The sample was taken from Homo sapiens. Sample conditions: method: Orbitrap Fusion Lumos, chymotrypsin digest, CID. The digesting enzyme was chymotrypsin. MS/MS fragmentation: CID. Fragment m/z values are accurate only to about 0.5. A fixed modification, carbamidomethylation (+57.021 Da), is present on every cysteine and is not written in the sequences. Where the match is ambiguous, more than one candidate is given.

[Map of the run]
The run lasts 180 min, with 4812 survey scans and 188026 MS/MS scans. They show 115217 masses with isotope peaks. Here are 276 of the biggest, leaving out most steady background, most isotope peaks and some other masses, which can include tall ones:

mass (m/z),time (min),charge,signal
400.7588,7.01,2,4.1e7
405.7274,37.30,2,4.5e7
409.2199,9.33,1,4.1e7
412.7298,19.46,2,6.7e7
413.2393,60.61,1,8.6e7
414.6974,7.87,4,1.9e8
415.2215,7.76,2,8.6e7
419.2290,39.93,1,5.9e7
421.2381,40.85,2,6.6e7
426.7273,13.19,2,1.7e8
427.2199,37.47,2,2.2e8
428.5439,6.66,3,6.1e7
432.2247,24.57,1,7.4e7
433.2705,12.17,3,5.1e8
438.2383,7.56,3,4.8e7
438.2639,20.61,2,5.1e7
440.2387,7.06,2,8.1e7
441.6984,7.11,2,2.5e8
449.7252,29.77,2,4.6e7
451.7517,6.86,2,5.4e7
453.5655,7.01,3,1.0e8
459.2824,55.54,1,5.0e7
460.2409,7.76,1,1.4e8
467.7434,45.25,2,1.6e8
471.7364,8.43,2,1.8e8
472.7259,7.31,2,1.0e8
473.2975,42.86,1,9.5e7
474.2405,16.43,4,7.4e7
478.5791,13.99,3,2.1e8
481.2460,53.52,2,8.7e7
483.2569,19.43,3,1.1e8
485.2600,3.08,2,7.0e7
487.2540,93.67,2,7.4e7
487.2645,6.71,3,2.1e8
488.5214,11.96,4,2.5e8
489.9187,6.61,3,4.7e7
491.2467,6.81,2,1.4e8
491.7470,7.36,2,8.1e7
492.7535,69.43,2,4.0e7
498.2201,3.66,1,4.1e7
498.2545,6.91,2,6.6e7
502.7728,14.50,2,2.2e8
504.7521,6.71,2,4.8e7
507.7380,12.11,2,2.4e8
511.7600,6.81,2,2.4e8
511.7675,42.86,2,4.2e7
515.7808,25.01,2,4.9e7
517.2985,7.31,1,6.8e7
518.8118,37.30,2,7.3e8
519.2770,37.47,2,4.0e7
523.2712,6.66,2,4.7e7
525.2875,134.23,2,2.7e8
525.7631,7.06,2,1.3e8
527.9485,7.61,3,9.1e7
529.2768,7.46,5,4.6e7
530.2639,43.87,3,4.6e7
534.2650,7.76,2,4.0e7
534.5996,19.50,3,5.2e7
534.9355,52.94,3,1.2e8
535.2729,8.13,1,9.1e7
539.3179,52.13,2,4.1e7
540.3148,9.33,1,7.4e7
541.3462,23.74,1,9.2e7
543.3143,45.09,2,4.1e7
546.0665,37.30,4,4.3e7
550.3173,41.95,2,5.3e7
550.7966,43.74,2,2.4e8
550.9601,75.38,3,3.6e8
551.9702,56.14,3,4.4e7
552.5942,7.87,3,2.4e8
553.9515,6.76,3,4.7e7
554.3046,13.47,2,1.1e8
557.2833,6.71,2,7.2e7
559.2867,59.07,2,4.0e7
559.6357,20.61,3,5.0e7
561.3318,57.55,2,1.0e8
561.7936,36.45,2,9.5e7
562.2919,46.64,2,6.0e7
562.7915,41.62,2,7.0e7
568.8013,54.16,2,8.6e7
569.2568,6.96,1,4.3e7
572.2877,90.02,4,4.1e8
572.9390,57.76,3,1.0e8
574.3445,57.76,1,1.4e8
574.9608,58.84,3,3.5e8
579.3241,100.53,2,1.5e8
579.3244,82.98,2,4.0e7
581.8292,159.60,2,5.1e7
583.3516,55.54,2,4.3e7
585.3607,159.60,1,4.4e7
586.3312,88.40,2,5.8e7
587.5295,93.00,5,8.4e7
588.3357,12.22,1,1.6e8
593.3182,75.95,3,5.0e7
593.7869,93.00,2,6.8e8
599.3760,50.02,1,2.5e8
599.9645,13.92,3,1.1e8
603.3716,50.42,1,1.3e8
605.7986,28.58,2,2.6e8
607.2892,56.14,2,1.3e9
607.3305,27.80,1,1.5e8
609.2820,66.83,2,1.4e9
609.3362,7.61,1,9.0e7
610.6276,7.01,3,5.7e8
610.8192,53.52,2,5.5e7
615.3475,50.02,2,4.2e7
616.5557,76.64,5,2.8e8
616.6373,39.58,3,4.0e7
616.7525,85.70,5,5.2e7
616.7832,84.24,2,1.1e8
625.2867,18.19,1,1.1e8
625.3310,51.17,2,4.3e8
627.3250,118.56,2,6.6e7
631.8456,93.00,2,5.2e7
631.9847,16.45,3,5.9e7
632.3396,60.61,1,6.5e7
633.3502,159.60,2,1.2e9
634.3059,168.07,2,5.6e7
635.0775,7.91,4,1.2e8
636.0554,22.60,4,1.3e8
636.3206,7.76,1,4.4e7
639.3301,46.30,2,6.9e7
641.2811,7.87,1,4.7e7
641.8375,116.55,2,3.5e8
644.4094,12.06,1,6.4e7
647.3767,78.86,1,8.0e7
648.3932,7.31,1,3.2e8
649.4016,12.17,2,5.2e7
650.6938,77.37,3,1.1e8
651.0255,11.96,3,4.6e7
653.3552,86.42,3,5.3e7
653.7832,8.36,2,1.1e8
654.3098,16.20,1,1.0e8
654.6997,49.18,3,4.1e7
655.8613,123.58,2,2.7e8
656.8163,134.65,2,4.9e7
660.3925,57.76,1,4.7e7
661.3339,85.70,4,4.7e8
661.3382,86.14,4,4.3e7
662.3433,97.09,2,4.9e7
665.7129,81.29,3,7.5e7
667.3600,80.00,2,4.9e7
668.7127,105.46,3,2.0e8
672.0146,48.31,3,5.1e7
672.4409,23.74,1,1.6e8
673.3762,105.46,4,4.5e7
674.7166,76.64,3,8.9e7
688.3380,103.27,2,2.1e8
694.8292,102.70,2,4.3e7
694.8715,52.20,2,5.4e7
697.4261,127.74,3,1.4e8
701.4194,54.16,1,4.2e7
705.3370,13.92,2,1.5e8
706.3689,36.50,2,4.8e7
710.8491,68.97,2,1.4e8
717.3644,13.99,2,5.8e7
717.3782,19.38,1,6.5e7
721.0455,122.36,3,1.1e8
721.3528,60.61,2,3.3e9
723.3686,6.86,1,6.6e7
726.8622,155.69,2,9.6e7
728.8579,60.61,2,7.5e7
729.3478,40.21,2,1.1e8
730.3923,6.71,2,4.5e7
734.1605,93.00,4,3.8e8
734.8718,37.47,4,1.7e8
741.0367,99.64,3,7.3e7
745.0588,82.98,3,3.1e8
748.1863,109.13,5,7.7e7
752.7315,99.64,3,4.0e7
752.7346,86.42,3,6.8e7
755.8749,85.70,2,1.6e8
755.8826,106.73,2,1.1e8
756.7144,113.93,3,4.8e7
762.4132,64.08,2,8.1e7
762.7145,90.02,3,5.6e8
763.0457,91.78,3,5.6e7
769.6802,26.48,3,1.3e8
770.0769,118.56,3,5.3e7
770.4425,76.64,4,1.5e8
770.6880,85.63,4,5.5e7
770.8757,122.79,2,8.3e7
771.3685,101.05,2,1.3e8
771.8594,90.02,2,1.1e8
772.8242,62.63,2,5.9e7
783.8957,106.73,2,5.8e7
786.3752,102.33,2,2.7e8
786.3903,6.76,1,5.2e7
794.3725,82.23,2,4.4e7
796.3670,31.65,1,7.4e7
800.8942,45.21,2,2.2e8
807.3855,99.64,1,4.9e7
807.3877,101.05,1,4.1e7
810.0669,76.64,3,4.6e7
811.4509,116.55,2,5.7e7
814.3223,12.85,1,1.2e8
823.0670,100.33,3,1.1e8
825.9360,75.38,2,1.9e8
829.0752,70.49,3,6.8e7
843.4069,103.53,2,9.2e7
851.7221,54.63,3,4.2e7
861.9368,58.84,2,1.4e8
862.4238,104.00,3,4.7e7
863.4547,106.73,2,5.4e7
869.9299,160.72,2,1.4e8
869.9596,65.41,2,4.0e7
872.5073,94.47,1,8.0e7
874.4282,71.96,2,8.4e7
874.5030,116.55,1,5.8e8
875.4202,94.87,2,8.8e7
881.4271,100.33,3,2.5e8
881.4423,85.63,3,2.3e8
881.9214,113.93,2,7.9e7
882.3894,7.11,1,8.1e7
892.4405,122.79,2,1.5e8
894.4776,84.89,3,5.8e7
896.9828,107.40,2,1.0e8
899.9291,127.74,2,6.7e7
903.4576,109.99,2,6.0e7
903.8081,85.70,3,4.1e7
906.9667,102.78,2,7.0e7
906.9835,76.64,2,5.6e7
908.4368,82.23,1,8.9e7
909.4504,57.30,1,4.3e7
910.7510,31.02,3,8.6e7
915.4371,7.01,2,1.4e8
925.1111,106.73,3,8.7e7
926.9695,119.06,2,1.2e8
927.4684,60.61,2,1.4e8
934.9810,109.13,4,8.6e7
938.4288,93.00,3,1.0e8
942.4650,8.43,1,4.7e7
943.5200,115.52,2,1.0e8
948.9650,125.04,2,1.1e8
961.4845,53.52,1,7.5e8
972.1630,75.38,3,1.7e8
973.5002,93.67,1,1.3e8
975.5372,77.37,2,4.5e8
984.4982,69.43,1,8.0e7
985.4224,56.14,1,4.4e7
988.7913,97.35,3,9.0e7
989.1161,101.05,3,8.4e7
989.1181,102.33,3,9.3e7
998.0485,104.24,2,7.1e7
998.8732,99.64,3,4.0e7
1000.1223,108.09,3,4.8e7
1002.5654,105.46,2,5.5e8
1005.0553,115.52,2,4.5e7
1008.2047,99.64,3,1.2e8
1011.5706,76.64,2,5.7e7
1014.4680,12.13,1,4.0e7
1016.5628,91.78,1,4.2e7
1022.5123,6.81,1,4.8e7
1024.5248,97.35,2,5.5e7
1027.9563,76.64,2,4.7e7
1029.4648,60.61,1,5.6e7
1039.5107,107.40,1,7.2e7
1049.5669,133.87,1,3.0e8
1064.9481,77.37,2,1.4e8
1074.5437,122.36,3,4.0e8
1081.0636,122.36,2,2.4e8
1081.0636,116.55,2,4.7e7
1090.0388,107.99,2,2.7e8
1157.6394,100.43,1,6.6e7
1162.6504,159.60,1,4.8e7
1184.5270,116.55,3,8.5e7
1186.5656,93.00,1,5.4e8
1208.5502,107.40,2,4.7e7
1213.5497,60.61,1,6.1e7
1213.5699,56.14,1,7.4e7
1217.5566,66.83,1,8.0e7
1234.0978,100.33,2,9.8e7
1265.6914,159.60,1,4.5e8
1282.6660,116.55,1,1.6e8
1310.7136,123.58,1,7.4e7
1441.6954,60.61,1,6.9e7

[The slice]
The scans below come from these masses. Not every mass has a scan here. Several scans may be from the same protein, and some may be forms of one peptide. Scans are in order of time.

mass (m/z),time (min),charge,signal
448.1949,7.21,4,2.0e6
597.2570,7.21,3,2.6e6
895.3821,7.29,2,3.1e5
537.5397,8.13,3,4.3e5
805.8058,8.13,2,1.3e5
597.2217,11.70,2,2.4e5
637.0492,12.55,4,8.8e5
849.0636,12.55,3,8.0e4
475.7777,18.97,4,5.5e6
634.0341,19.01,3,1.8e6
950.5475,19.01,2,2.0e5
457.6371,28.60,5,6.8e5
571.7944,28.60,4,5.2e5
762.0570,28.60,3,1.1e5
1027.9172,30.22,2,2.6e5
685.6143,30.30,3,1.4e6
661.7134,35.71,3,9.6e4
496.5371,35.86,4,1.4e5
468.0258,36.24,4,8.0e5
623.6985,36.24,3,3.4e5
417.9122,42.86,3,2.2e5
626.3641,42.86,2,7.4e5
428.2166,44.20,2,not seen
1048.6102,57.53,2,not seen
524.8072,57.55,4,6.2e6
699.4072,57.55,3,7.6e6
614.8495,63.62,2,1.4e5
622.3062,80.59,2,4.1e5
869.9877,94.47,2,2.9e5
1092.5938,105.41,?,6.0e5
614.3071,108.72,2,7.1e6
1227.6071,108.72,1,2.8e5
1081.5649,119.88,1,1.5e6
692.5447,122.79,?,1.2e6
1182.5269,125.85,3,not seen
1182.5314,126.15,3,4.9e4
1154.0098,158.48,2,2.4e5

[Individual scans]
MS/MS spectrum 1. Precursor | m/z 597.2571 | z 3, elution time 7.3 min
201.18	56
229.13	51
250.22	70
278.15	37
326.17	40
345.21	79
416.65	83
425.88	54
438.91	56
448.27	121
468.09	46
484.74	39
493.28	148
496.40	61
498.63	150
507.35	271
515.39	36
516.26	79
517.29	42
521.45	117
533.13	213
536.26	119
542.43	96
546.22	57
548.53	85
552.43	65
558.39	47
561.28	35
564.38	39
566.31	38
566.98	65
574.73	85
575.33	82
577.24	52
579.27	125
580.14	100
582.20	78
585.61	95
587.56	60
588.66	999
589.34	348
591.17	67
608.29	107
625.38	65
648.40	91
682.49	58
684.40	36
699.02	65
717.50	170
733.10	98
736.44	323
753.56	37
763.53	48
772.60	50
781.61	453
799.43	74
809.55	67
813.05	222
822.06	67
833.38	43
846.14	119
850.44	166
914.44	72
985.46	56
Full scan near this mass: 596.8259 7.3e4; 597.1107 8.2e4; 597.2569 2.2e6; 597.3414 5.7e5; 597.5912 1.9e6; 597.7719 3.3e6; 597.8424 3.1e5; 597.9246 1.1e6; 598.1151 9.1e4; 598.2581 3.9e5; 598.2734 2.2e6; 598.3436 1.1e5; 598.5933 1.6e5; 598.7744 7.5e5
Marked peaks: 201.18 [a2], 229.13 [b2], 326.17 [y2], 438.91 [b7++], 493.28 [y8++], 496.40 [b8++], 521.45 [y12+++], 542.43 [b13+++], 682.49 [b11++], 684.40 [y5], 717.50 [y11++], 733.10 [b12++], 781.61 [y12++], 799.43 [y6], 813.05 [b13++], 846.14 [y13++], 914.44 [y7], 985.46 [y8]
Interpretation: VEKCCKADDKETCF (99%)
From: Albumin (ALB, P02768)

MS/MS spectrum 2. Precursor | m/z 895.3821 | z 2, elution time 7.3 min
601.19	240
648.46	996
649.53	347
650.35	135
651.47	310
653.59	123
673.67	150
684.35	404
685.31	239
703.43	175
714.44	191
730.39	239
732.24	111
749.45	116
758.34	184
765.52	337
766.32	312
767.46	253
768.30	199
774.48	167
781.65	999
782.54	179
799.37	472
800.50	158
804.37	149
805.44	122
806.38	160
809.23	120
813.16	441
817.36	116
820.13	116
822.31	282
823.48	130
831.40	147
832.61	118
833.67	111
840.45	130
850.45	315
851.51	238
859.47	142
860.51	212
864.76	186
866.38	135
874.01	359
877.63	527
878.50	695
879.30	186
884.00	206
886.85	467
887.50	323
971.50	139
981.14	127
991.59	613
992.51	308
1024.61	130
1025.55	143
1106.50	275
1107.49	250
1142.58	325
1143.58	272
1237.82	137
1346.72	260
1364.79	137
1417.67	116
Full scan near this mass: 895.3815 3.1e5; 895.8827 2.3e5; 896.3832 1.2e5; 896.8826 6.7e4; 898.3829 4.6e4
Same neutral mass as scan 1, in a different charge state and at about the same time. Recurring here: that scan's b13++, y5, y6 and y12++.
Marked peaks: 684.35 [y5], 781.65 [y12++], 799.37 [y6], 800.50 [y6 13C], 813.16 [b13++], 859.47 [b7-NH3], 886.85 [p-H2O++], 991.59 [b8], 992.51 [b8 13C], 1106.50 [b9]
Interpretation: VEKCCKADDKETCF (90%)
From: Albumin (ALB, P02768)

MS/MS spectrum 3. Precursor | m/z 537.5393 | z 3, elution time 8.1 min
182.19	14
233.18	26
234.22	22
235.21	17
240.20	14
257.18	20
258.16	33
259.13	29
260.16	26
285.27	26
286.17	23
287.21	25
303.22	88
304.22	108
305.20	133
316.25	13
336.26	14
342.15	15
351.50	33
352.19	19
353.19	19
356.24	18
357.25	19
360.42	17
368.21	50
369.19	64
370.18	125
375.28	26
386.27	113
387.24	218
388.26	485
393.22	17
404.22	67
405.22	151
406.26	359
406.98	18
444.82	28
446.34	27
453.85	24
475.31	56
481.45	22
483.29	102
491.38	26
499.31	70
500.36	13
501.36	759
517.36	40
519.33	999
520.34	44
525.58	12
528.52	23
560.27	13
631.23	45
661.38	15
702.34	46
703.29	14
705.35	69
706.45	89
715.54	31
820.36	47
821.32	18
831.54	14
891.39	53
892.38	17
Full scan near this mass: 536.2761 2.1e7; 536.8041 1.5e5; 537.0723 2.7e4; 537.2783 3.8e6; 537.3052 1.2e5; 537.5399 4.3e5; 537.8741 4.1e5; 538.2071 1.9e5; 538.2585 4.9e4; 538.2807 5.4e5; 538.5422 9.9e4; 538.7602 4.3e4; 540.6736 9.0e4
Marked peaks: 258.16 [b2], 387.24 [b7-H2O++], 446.34 [y7++], 453.85 [b8++], 517.36 [y9++], 631.23 [b5-H2O], 702.34 [b6-H2O], 703.29 [b6-H2O 13C], 705.35 [y5], 706.45 [b12-H2O++], 715.54 [b12++], 820.36 [y6], 821.32 [y6 13C], 891.39 [y7], 892.38 [y7 13C]
Interpretation: EKCCAAADPHECY (99%)
From: Albumin (ALB, P02768)

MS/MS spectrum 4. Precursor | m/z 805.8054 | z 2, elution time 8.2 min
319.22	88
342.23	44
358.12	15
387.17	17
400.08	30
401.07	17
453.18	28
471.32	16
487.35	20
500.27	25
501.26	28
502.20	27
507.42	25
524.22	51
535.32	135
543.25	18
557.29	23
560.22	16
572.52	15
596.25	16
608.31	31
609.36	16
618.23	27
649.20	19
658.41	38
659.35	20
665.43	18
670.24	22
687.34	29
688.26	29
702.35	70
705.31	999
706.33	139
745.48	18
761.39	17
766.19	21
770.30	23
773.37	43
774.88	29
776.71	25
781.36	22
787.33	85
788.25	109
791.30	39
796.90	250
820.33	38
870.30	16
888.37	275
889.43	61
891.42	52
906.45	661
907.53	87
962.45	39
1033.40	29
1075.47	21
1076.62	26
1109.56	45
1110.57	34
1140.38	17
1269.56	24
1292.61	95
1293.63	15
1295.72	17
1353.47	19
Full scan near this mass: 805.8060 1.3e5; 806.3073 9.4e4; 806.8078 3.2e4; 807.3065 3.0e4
Same neutral mass as scan 3, in a different charge state and at about the same time. Recurring here: scan 3's y5, y6 and y7.
Marked peaks: 342.23 [y2], 453.18 [y3-H2O], 608.31 [y4], 609.36 [y4 13C], 687.34 [y5-H2O], 702.35 [b6-H2O], 705.31 [y5], 706.33 [y5 13C], 773.37 [b7-H2O], 791.30 [b7], 796.90 [p-H2O++], 820.33 [y6], 888.37 [b8-H2O], 891.42 [y7], 906.45 [b8], 907.53 [b8 13C], 962.45 [y8], 1033.40 [y9], 1269.56 [b11]
Interpretation: EKCCAAADPHECY (99%)
From: Albumin (ALB, P02768)

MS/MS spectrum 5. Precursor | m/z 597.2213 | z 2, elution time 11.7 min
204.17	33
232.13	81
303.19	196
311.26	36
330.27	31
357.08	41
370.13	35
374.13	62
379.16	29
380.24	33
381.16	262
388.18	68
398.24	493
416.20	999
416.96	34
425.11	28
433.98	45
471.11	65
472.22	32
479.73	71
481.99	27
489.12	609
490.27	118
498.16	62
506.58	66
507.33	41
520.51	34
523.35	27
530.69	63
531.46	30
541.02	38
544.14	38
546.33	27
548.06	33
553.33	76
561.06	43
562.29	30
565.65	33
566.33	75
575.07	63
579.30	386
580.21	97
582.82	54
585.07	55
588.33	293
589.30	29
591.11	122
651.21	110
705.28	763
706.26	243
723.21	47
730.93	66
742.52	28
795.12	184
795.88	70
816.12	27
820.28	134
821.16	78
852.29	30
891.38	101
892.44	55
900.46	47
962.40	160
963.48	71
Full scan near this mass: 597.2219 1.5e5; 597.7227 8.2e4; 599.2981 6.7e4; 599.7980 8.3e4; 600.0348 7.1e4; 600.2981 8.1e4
Compared with scan 3, this peptide measures about 417.17 Da lighter. Shared peaks include that scan's y5, y6 and y7.
Marked peaks: 204.17 [a2], 232.13 [b2], 303.19 [b3], 374.13 [b4], 489.12 [b5], 490.27 [b5 13C], 588.33 [p-H2O++], 705.28 [y5], 706.26 [y5 13C], 820.28 [y6], 821.16 [y6 13C], 852.29 [b8], 891.38 [y7], 892.44 [y7 13C], 962.40 [y8], 963.48 [y8 13C]
Interpretation: CAAADPHECY (99%)
From: Albumin (ALB, P02768)

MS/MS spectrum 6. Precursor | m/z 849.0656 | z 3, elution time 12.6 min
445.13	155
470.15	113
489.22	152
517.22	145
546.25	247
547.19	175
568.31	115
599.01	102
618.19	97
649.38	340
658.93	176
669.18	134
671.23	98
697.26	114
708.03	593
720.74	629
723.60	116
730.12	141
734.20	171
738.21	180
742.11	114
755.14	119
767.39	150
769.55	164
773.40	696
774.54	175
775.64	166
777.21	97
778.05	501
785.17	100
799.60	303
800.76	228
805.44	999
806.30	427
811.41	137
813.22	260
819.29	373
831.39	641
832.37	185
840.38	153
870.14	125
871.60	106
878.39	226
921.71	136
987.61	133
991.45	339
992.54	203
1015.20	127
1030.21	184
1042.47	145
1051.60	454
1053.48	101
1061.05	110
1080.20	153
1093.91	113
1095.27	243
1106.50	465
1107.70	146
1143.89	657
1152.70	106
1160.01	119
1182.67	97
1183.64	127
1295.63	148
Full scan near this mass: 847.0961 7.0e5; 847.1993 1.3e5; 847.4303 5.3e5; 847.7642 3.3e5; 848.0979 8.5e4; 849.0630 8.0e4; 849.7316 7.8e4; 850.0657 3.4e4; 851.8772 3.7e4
Compared with scan 2, the neutral mass is about 755.43 Da heavier. Recurring here: scan 2's b8, b9 and b13++.
Marked peaks: 489.22 [b12+++ or a4], 517.22 [b4], 720.74 [y12++], 773.40 [y19+++], 778.05 [y13++], 805.44 [b6], 806.30 [b6 13C], 813.22 [b13++], 921.71 [y8 or b15++], 991.45 [b8], 992.54 [b8 13C], 1015.20 [y17++], 1095.27 [y18++], 1106.50 [b9], 1107.70 [b9 13C], 1143.89 [b19++], 1182.67 [y10]
Interpretation: VEKCCKADDKETCFAEEGKKL (99%)
From: Albumin (ALB, P02768)

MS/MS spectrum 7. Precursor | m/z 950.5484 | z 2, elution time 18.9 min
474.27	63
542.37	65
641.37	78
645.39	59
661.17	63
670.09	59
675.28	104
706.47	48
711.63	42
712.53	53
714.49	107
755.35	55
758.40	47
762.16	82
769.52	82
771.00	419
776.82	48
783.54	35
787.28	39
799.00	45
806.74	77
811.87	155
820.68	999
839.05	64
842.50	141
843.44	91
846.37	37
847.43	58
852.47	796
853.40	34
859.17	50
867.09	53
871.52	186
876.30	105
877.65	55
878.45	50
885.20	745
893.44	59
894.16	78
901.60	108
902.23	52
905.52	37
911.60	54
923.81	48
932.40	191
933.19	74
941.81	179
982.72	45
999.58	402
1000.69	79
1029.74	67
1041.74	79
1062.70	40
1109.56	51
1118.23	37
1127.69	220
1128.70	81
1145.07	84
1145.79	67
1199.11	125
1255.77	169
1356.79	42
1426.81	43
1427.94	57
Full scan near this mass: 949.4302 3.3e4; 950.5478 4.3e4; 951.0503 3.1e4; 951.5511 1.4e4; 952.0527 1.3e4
Marked peaks: 474.27 [b4], 645.39 [y6], 758.40 [b6], 762.16 [b13-H2O++], 769.52 [y13-H2O++], 771.00 [b13++], 820.68 [b14++], 842.50 [y14++], 871.52 [b7], 885.20 [b15++], 901.60 [y8], 941.81 [p-H2O++], 999.58 [b8], 1000.69 [b8 13C], 1029.74 [y9], 1127.69 [b9], 1128.70 [b9 13C], 1255.77 [b10], 1356.79 [b11], 1427.94 [b12]
Interpretation: SEKERQIKKQTALVEL (99%)
From: Albumin (ALB, P02768)

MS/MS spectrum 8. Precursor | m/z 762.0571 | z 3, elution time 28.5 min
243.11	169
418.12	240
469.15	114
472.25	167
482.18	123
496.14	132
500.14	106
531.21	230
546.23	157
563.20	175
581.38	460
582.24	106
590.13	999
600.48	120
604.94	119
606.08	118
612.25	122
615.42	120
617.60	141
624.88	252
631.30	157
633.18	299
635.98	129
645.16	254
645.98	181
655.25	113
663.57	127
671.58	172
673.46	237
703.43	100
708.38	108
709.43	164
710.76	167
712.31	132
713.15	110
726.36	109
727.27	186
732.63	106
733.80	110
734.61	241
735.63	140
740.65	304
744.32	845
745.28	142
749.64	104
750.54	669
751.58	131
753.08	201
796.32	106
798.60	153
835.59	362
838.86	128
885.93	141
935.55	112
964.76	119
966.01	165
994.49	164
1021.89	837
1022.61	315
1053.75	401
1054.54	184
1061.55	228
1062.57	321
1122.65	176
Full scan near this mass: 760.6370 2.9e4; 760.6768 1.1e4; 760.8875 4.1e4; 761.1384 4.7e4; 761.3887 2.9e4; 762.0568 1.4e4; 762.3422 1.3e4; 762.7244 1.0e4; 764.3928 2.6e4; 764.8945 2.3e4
Marked peaks: 243.11 [b2], 531.21 [y9++], 612.25 [b10++], 615.42 [b5], 710.76 [y12++ or b12++], 835.59 [y14++], 994.49 [b8], 1021.89 [y17++], 1053.75 [b18++], 1061.55 [y9], 1122.65 [b9]
Interpretation: NQLCVLHEKTPVSDRVTKC (99%)
From: Albumin (ALB, P02768)

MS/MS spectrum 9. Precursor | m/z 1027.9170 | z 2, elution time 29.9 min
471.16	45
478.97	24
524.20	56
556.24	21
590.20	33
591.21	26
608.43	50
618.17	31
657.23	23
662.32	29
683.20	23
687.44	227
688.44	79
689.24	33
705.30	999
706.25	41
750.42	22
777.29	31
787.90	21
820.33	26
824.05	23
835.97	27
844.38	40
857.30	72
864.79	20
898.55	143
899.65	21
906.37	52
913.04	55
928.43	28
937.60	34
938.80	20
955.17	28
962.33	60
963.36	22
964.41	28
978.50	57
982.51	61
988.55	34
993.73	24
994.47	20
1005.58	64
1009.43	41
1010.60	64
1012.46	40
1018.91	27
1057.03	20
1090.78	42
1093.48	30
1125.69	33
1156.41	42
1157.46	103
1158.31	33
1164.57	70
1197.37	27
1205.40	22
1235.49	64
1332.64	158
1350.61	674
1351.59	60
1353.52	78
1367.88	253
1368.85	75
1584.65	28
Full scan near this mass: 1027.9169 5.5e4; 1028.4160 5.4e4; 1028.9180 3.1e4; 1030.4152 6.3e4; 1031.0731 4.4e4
Against scan 4, this peptide measures about 444.22 Da heavier. Recurring here: that scan's y5, y6 and y8. Moved by the same mass: that scan's b7 to 1235.49 (b11 here), b8 to 1350.61 (b12 here).
Marked peaks: 471.16 [y3], 556.24 [b5-H2O], 590.20 [y4-H2O], 705.30 [y5], 706.25 [y5 13C], 820.33 [y6], 844.38 [b7-H2O], 913.04 [y15++], 962.33 [y8], 963.36 [y8 13C], 994.47 [a8], 1018.91 [p-H2O++], 1093.48 [b9], 1164.57 [b10], 1235.49 [b11], 1332.64 [b12-H2O], 1350.61 [b12], 1351.59 [b12 13C], 1353.52 [y11], 1584.65 [b14]
Interpretation: ETTLEKCCAAADPHECY (99%)
From: Albumin (ALB, P02768)

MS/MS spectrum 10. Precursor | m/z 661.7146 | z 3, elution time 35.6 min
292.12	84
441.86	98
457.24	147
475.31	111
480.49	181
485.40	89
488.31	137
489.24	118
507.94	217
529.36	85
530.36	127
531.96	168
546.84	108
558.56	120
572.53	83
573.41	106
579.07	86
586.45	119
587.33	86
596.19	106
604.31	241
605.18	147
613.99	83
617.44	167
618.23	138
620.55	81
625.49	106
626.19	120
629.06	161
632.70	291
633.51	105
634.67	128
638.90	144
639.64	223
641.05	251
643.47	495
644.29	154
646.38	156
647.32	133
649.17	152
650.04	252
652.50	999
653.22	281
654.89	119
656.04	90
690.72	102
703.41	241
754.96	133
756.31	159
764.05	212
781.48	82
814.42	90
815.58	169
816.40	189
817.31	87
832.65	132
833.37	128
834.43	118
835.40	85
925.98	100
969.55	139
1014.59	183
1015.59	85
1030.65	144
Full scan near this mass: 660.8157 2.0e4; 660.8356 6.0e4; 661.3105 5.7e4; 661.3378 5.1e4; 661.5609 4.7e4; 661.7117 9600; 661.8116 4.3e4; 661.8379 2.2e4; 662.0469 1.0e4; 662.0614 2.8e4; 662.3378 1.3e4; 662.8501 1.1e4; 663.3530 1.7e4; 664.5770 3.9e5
Marked peaks: 457.24 [b4 or y4-H2O], 475.31 [y4], 485.40 [b9++], 507.94 [y9++], 558.56 [y10++], 604.31 [y5], 641.05 [b12++], 690.72 [b13++], 703.41 [y6], 754.96 [b14++ or y14-H2O++], 764.05 [y14++], 781.48 [b7], 816.40 [y7], 817.31 [y7 13C], 925.98 [b17++], 969.55 [b9], 1014.59 [y9], 1015.59 [y9 13C]
Interpretation: TKKVPQVSTPTLVEVSRN (99%)
From: Albumin (ALB, P02768)

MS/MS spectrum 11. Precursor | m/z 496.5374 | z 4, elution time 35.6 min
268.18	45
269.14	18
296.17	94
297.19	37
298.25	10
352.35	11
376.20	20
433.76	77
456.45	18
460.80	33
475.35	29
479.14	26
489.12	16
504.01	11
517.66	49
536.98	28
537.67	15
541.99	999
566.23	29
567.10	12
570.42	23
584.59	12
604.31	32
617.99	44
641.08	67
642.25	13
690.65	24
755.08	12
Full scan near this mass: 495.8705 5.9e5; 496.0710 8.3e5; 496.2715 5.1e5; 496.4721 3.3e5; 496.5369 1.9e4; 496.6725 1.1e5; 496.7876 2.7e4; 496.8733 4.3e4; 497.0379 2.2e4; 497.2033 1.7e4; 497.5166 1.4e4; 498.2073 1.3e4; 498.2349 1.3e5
Same neutral mass as scan 10, at another charge and at about the same time. Shared peaks include that scan's b12++, b13++, y4 and y5.
Marked peaks: 475.35 [y4], 604.31 [y5], 641.08 [b12++], 690.65 [b13++]
Interpretation: TKKVPQVSTPTLVEVSRN (90%)
From: Albumin (ALB, P02768)

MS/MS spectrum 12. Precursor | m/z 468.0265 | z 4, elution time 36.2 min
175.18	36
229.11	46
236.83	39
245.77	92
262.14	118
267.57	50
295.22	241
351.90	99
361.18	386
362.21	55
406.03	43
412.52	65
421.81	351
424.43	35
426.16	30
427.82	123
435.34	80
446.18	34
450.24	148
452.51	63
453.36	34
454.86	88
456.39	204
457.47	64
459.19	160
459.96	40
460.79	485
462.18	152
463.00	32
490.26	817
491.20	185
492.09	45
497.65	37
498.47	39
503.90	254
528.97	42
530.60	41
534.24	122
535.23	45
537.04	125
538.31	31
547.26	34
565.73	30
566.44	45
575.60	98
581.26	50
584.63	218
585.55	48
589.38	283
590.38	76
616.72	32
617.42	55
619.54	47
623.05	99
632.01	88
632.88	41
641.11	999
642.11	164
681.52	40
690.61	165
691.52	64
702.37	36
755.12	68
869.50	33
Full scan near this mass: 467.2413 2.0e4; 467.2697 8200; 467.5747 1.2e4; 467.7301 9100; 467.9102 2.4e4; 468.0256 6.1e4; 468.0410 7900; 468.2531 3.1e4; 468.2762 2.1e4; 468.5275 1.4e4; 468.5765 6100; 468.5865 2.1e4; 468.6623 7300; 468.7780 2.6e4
Compared with scan 11, the neutral mass is about 114.04 Da lighter. The peaks in common include that scan's b12++ and b13++. Shifted by that mass: that scan's y4 to 361.18 (y3 here), y5 to 490.26 (y4 here).
Marked peaks: 175.18 [y1], 245.77 [y4++], 262.14 [y2], 295.22 [y5++], 351.90 [y6++], 361.18 [y3], 362.21 [y3 13C], 427.82 [b12+++], 460.79 [b13+++], 490.26 [y4], 491.20 [y4 13C], 503.90 [b14+++], 534.24 [b10++], 575.60 [b11-H2O++], 584.63 [b11++], 589.38 [y5], 590.38 [y5 13C], 632.01 [b12-H2O++], 641.11 [b12++], 690.61 [b13++], 702.37 [y6], 755.12 [b14++]
Interpretation: TKKVPQVSTPTLVEVSR (99%)
From: Albumin (ALB, P02768)

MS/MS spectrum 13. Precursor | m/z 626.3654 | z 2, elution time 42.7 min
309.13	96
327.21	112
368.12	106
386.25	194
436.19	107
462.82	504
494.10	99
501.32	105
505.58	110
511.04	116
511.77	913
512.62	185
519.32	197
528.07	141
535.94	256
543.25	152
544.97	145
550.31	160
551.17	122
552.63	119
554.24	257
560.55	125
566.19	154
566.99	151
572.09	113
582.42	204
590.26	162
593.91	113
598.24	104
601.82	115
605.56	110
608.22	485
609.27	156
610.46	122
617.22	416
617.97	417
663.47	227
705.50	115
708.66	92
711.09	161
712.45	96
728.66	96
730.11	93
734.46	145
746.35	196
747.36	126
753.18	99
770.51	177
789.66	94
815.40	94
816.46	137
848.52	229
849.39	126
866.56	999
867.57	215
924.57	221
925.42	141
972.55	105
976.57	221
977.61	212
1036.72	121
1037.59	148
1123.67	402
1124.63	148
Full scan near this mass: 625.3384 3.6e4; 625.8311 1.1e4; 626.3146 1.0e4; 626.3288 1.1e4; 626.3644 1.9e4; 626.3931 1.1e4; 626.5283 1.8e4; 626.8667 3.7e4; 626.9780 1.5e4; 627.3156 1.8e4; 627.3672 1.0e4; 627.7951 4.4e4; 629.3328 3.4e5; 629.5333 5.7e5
Marked peaks: 386.25 [b3-H2O], 501.32 [b4-NH3], 550.31 [y4], 617.22 [p-H2O++], 663.47 [y5], 734.46 [y6], 815.40 [b7], 848.52 [y7], 849.39 [y7 13C], 976.57 [y8], 1123.67 [y9], 1124.63 [y9 13C]
Interpretation: KFQNALLVRY (99%)
From: Albumin (ALB, P02768)

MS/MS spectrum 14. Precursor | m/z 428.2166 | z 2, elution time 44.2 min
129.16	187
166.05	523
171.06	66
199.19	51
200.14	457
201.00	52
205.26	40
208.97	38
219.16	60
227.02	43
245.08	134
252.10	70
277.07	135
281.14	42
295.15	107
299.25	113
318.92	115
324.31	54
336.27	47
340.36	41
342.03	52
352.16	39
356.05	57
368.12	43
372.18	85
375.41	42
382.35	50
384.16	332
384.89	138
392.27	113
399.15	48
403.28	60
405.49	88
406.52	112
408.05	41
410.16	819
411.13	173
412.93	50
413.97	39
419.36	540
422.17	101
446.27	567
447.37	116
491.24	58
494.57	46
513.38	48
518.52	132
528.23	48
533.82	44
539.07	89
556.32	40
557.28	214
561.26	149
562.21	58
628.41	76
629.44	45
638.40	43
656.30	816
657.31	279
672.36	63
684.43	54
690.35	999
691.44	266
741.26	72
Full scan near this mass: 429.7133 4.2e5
Marked peaks: 166.05 [y1], 200.14 [b2], 277.07 [y2-H2O], 295.15 [y2], 299.25 [b3], 410.16 [y3], 411.13 [y3 13C], 419.36 [p-H2O++], 446.27 [b4], 447.37 [b4 13C], 557.28 [y4], 561.26 [b5], 562.21 [b5 13C], 656.30 [y5], 657.31 [y5 13C], 672.36 [b6-H2O], 690.35 [b6], 691.44 [b6 13C]
Interpretation: AKVFDEF (99%)
From: Albumin (ALB, P02768)

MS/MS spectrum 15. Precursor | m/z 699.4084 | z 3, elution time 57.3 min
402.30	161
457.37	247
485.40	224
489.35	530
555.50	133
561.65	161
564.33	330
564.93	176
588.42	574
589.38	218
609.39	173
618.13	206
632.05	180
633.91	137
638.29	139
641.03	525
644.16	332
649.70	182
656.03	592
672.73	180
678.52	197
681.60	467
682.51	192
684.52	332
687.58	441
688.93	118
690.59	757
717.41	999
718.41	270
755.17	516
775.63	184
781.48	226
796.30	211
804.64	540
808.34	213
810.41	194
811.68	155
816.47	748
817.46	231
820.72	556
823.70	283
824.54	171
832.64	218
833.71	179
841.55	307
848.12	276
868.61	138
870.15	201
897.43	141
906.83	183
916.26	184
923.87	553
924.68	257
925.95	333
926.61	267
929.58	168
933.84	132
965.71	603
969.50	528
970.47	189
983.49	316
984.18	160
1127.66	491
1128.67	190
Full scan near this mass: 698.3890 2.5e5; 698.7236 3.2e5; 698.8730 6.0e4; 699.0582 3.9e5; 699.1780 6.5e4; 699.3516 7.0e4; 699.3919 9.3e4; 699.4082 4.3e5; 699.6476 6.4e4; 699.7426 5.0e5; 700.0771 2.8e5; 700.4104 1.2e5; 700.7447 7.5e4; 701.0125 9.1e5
Against scan 10, the neutral mass is about 113.08 Da heavier. Shared peaks include that scan's b7, b9, b9++, b12++, b13++ and b17++. Moved by the same mass: scan 10's y4 to 588.42 (y5 here), y5 to 717.41 (y6 here), y6 to 816.47 (y7 here), y7 to 929.58 (y8 here), y9 to 1127.66 (y10 here).
Marked peaks: 402.30 [y3], 457.37 [b4], 485.40 [b9++], 489.35 [y4], 564.33 [y10++], 588.42 [y5], 589.38 [y5 13C], 632.05 [b12-H2O++], 641.03 [b12++], 656.03 [b18+++], 681.60 [b13-H2O++], 690.59 [b13++], 717.41 [y6], 718.41 [y6 13C], 755.17 [b14++], 781.48 [b7], 804.64 [b15++], 816.47 [y7], 817.46 [y7 13C], 820.72 [y15++], 848.12 [b16++], 868.61 [b8], 870.15 [y16++], 925.95 [b17++], 929.58 [y8], 969.50 [b9], 970.47 [b9 13C], 983.49 [b18++], 1127.66 [y10], 1128.67 [y10 13C]
Interpretation: TKKVPQVSTPTLVEVSRNL (99%)
From: Albumin (ALB, P02768)

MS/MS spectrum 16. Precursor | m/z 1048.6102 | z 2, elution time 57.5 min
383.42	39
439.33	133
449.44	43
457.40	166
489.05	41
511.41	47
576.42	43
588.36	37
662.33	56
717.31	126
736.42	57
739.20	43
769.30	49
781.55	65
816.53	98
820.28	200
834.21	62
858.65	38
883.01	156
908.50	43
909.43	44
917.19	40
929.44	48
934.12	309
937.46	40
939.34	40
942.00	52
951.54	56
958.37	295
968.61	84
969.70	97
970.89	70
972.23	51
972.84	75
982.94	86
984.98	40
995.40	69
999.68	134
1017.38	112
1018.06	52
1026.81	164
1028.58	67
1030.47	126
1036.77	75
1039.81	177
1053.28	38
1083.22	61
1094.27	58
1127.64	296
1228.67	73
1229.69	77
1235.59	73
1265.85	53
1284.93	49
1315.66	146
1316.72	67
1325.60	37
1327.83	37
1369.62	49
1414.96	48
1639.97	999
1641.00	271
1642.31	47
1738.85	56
Same neutral mass as scan 15, in a different charge state and at about the same time. Recurring here: that scan's b7, b9, y5, y6, y7, y8, y10 and y15++.
Marked peaks: 439.33 [b4-H2O], 457.40 [b4], 588.36 [y5], 717.31 [y6], 781.55 [b7], 816.53 [y7], 820.28 [y15++], 929.44 [y8], 934.12 [y17++], 951.54 [b9-H2O], 969.70 [b9], 970.89 [b9 13C], 982.94 [b18++], 1030.47 [y9], 1039.81 [p-H2O++], 1127.64 [y10], 1228.67 [y11], 1315.66 [y12], 1316.72 [y12 13C], 1414.96 [y13], 1639.97 [y15], 1641.00 [y15 13C], 1738.85 [y16]
Interpretation: TKKVPQVSTPTLVEVSRNL (99%)
From: Albumin (ALB, P02768)

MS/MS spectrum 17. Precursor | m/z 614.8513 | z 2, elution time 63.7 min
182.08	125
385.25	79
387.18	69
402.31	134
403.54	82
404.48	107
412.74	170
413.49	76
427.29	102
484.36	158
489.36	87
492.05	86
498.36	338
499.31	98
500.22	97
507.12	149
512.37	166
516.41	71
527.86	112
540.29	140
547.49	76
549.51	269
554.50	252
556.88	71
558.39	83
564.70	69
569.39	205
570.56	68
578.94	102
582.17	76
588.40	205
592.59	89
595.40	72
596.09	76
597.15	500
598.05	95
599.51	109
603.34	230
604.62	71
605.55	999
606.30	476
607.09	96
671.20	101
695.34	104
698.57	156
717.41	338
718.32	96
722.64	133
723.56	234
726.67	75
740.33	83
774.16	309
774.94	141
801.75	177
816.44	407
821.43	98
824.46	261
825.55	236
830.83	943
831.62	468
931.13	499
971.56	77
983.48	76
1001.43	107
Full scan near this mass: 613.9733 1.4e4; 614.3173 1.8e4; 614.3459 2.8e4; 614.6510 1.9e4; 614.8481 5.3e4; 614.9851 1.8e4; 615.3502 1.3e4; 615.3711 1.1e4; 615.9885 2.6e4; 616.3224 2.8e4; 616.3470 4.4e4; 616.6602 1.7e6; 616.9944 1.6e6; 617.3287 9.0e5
Relative to scan 15, this peptide measures about 867.52 Da lighter. Shared peaks include scan 15's y3, y4, y5, y6 and y7. Moved by the same mass, divided by the ion's charge: that scan's b18++ to 549.51 (b10++ here).
Marked peaks: 402.31 [y3], 484.36 [a5], 489.36 [y4], 512.37 [b5], 549.51 [b10++], 588.40 [y5], 605.55 [p-H2O++], 717.41 [y6], 718.32 [y6 13C], 740.33 [b7], 816.44 [y7], 983.48 [b9]
Interpretation: TPTLVEVSRNL (99%)
From: Albumin (ALB, P02768)

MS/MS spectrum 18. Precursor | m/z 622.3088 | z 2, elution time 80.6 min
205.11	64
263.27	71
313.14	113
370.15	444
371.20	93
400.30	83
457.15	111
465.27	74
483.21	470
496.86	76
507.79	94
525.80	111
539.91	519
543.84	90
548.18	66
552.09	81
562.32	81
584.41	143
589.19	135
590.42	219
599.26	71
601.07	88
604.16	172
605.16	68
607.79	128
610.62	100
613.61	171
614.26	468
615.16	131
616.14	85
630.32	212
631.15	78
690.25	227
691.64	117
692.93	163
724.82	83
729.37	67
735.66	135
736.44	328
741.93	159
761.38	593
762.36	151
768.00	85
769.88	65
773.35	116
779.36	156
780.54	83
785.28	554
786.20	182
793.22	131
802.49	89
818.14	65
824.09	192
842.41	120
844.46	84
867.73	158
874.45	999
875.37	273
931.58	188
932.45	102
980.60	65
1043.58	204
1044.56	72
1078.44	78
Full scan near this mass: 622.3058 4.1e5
Marked peaks: 313.14 [y2], 370.15 [y3], 371.20 [y3 13C], 400.30 [b4], 465.27 [y4-H2O], 483.21 [y4], 539.91 [b10++], 614.26 [b6], 615.16 [b6 13C], 630.32 [y5], 631.15 [y5 13C], 729.37 [y6], 761.38 [b7], 762.36 [b7 13C], 844.46 [y7], 874.45 [b8], 875.37 [b8 13C], 931.58 [b9], 932.45 [b9 13C], 1043.58 [y9], 1044.56 [y9 13C], 1078.44 [b10]
Interpretation: AEAKDVFLGM(+15.99)F (99%)
From: Albumin (ALB, P02768)

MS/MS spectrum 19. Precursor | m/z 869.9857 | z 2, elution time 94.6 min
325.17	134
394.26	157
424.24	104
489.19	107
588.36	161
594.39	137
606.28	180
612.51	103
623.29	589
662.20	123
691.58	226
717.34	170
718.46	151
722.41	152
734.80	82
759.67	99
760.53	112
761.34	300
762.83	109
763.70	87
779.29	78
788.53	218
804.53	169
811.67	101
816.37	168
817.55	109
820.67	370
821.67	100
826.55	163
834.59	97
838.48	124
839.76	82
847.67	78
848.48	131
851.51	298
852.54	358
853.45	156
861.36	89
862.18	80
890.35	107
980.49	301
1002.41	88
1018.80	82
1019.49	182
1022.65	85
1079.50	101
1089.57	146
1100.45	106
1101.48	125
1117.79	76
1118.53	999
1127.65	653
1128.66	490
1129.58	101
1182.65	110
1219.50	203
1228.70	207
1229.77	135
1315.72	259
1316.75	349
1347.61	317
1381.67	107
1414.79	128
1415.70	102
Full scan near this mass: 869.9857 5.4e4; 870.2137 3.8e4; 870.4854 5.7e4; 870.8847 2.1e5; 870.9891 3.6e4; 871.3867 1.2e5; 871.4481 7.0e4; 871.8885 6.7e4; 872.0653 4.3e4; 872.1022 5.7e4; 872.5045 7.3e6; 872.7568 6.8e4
Compared with scan 15, this peptide measures about 357.25 Da lighter. Shared peaks include that scan's y4, y5, y6, y7, y10 and y15++. Shifted by that mass: scan 15's b7 to 424.24 (b4 here).
Marked peaks: 325.17 [b3], 424.24 [b4], 489.19 [y4], 588.36 [y5], 594.39 [b6-H2O], 717.34 [y6], 816.37 [y7], 817.55 [y7 13C], 820.67 [y15++], 1022.65 [b10], 1127.65 [y10], 1128.66 [y10 13C], 1228.70 [y11], 1229.77 [y11 13C], 1315.72 [y12], 1414.79 [y13], 1415.70 [y13 13C]
Interpretation: VPQVSTPTLVEVSRNL (99%)
From: Albumin (ALB, P02768)

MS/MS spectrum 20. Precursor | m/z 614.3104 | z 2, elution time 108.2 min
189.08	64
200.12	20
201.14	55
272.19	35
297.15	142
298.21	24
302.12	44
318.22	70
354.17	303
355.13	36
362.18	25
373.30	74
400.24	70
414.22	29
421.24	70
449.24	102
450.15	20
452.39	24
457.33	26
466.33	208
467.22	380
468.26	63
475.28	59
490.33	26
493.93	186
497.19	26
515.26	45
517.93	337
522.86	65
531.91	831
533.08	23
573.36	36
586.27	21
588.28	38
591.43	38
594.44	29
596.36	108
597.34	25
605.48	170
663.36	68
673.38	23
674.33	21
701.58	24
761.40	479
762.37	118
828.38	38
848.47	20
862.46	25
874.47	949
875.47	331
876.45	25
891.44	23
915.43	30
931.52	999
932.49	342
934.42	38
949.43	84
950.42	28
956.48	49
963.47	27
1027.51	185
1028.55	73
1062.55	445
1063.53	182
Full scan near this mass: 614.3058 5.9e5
Relative to scan 18, the neutral mass is about 16.00 Da lighter. The peaks in common include that scan's b4, b7, b8 and b9. Shifted by that mass, divided by the ion's charge: that scan's b10 to 1062.55, b10++ to 531.91, y2 to 297.15, y3 to 354.17, y4 to 467.22.
Marked peaks: 201.14 [b2], 272.19 [b3], 297.15 [y2], 354.17 [y3], 355.13 [y3 13C], 400.24 [b4], 449.24 [y4-H2O], 450.15 [y4-H2O 13C], 466.33 [b9++], 467.22 [y4], 468.26 [y4 13C], 497.19 [b5-H2O], 515.26 [b5], 531.91 [b10++], 596.36 [b6-H2O], 605.48 [p-H2O++], 761.40 [b7], 762.37 [b7 13C], 828.38 [y7], 874.47 [b8], 875.47 [b8 13C], 931.52 [b9], 932.49 [b9 13C], 956.48 [y8], 1027.51 [y9], 1028.55 [y9 13C], 1062.55 [b10], 1063.53 [b10 13C]
Interpretation: AEAKDVFLGMF (99%)
From: Albumin (ALB, P02768)

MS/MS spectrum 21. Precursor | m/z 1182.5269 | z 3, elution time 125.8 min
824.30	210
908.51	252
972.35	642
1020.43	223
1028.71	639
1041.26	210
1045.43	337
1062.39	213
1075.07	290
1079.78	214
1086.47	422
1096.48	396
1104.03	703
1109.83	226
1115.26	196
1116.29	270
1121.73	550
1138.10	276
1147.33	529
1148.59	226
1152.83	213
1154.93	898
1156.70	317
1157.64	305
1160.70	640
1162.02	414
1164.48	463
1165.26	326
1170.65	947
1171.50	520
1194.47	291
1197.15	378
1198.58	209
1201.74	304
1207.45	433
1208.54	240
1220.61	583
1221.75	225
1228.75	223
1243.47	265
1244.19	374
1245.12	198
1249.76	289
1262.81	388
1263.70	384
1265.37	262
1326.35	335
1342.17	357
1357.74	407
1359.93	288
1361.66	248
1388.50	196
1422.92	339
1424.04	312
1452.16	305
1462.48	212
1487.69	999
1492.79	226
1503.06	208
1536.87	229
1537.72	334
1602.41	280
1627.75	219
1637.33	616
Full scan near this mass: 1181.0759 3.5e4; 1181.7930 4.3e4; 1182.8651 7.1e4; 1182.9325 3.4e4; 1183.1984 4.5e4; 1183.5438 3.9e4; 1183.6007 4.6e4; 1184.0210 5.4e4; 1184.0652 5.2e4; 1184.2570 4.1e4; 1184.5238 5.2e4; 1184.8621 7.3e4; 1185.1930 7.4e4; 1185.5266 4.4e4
Marked peaks: 908.51 [y7-H2O], 972.35 [y17++], 1028.71 [y18++], 1079.78 [b20++], 1086.47 [y19++], 1121.73 [y20++], 1207.45 [b10], 1208.54 [b10 13C], 1243.47 [y22++], 1388.50 [y11], 1422.92 [y25++], 1536.87 [y27++], 1627.75 [y14-H2O or y29-H2O++]
Interpretation: CIAEVENDEM(+15.99)PADLPSLAADFVESKDVCKNY (90%)
From: Albumin (ALB, P02768)

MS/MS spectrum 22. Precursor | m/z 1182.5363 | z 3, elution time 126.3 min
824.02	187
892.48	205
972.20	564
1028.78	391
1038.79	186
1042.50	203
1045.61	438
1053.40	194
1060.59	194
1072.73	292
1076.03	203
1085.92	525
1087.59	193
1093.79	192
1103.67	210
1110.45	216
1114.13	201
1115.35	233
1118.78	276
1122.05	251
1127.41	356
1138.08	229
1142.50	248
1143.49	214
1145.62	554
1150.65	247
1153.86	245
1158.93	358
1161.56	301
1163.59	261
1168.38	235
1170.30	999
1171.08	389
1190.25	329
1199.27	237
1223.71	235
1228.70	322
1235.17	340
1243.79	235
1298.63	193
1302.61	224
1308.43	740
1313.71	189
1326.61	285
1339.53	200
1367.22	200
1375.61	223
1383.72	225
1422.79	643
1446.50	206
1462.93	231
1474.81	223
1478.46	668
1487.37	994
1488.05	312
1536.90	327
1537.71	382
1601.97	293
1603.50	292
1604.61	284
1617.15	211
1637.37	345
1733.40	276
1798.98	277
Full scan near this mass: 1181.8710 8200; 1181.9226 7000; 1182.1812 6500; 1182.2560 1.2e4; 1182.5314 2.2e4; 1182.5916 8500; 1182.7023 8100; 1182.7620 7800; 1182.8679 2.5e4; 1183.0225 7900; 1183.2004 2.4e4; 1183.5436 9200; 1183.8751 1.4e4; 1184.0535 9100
Same precursor as scan 21 and at about the same time. The peaks in common include scan 21's y17++, y18++, y22++, y25++ and y27++.
Marked peaks: 972.20 [y17++], 1028.78 [y18++], 1042.50 [b9-H2O], 1060.59 [b9], 1085.92 [y19++], 1142.50 [y9], 1143.49 [y9 13C], 1170.30 [y21++], 1243.79 [y22++], 1308.43 [y23++], 1375.61 [b12], 1422.79 [y25++], 1487.37 [y26++], 1536.90 [y27++], 1603.50 [b14], 1604.61 [b14 13C]
Interpretation: CIAEVENDEM(+15.99)PADLPSLAADFVESKDVCKNY (90%)
From: Albumin (ALB, P02768)

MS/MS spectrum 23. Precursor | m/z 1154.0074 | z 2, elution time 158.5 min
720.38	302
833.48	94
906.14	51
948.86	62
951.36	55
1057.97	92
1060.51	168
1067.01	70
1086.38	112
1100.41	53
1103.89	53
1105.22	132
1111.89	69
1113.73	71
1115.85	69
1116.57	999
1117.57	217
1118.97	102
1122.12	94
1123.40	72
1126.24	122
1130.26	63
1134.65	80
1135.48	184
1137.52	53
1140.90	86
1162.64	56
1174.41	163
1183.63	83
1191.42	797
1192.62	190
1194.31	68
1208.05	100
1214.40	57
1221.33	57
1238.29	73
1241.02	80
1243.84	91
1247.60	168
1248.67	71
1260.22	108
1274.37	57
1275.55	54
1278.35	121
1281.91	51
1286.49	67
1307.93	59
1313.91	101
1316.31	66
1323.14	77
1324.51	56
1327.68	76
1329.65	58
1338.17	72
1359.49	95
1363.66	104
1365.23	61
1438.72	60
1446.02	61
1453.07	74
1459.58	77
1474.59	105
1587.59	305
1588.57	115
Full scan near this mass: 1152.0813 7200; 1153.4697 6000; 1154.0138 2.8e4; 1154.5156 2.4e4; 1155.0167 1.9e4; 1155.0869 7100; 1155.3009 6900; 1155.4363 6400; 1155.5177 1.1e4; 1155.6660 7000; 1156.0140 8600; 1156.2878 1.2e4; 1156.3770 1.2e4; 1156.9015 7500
Marked peaks: 720.38 [y7], 833.48 [y8], 1060.51 [b9], 1116.57 [y11], 1117.57 [y11 13C], 1174.41 [b10-NH3], 1191.42 [b10], 1192.62 [b10 13C], 1247.60 [y12], 1248.67 [y12 13C], 1359.49 [b12], 1474.59 [b13], 1587.59 [b14], 1588.57 [b14 13C]
Interpretation: CIAEVENDEMPADLPSLAADF (90%)
From: Albumin (ALB, P02768)

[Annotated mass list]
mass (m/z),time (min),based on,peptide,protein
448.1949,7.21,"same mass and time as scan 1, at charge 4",VEKCCKADDKETCF,ALB
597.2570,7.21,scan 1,VEKCCKADDKETCF,ALB
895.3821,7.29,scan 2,VEKCCKADDKETCF,ALB
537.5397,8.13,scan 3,EKCCAAADPHECY,ALB
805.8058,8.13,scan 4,EKCCAAADPHECY,ALB
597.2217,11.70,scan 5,CAAADPHECY,ALB
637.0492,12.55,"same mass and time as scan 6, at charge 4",VEKCCKADDKETCFAEEGKKL,ALB
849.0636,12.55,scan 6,VEKCCKADDKETCFAEEGKKL,ALB
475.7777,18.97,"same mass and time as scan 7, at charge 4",SEKERQIKKQTALVEL,ALB
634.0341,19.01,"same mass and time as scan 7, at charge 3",SEKERQIKKQTALVEL,ALB
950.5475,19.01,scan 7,SEKERQIKKQTALVEL,ALB
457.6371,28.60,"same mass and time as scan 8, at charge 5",NQLCVLHEKTPVSDRVTKC,ALB
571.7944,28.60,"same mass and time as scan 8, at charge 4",NQLCVLHEKTPVSDRVTKC,ALB
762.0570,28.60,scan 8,NQLCVLHEKTPVSDRVTKC,ALB
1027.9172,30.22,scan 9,ETTLEKCCAAADPHECY,ALB
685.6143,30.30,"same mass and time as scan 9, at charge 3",ETTLEKCCAAADPHECY,ALB
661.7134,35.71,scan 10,TKKVPQVSTPTLVEVSRN,ALB
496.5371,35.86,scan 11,TKKVPQVSTPTLVEVSRN,ALB
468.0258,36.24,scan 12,TKKVPQVSTPTLVEVSR,ALB
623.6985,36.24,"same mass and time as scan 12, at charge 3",TKKVPQVSTPTLVEVSR,ALB
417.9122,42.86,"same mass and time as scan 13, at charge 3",KFQNALLVRY,ALB
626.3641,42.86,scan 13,KFQNALLVRY,ALB
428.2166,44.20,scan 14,AKVFDEF,ALB
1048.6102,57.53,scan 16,TKKVPQVSTPTLVEVSRNL,ALB
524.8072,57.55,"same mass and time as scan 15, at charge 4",TKKVPQVSTPTLVEVSRNL,ALB
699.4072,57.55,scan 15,TKKVPQVSTPTLVEVSRNL,ALB
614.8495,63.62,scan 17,TPTLVEVSRNL,ALB
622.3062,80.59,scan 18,AEAKDVFLGM(+15.99)F,ALB
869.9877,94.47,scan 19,VPQVSTPTLVEVSRNL,ALB
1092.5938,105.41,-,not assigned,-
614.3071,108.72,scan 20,AEAKDVFLGMF,ALB
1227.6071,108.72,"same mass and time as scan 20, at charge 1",AEAKDVFLGMF,ALB
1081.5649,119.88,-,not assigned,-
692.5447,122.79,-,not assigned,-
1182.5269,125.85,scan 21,CIAEVENDEM(+15.99)PADLPSLAADFVESKDVCKNY,ALB
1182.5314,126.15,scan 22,CIAEVENDEM(+15.99)PADLPSLAADFVESKDVCKNY,ALB
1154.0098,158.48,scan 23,CIAEVENDEMPADLPSLAADF,ALB

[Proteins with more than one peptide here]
- Scans 1, 2, 3, 4, 5, 6, 7, 8, 9, 10, 11, 12, 13, 14, 15, 16, 17, 18, 19, 20, 21, 22 and 23: 17 peptides of Albumin (ALB, P02768). These scans cover residues 313-354, 378-401, 426-454, 482-500, 541-556 and 579-599 of its 609 residues.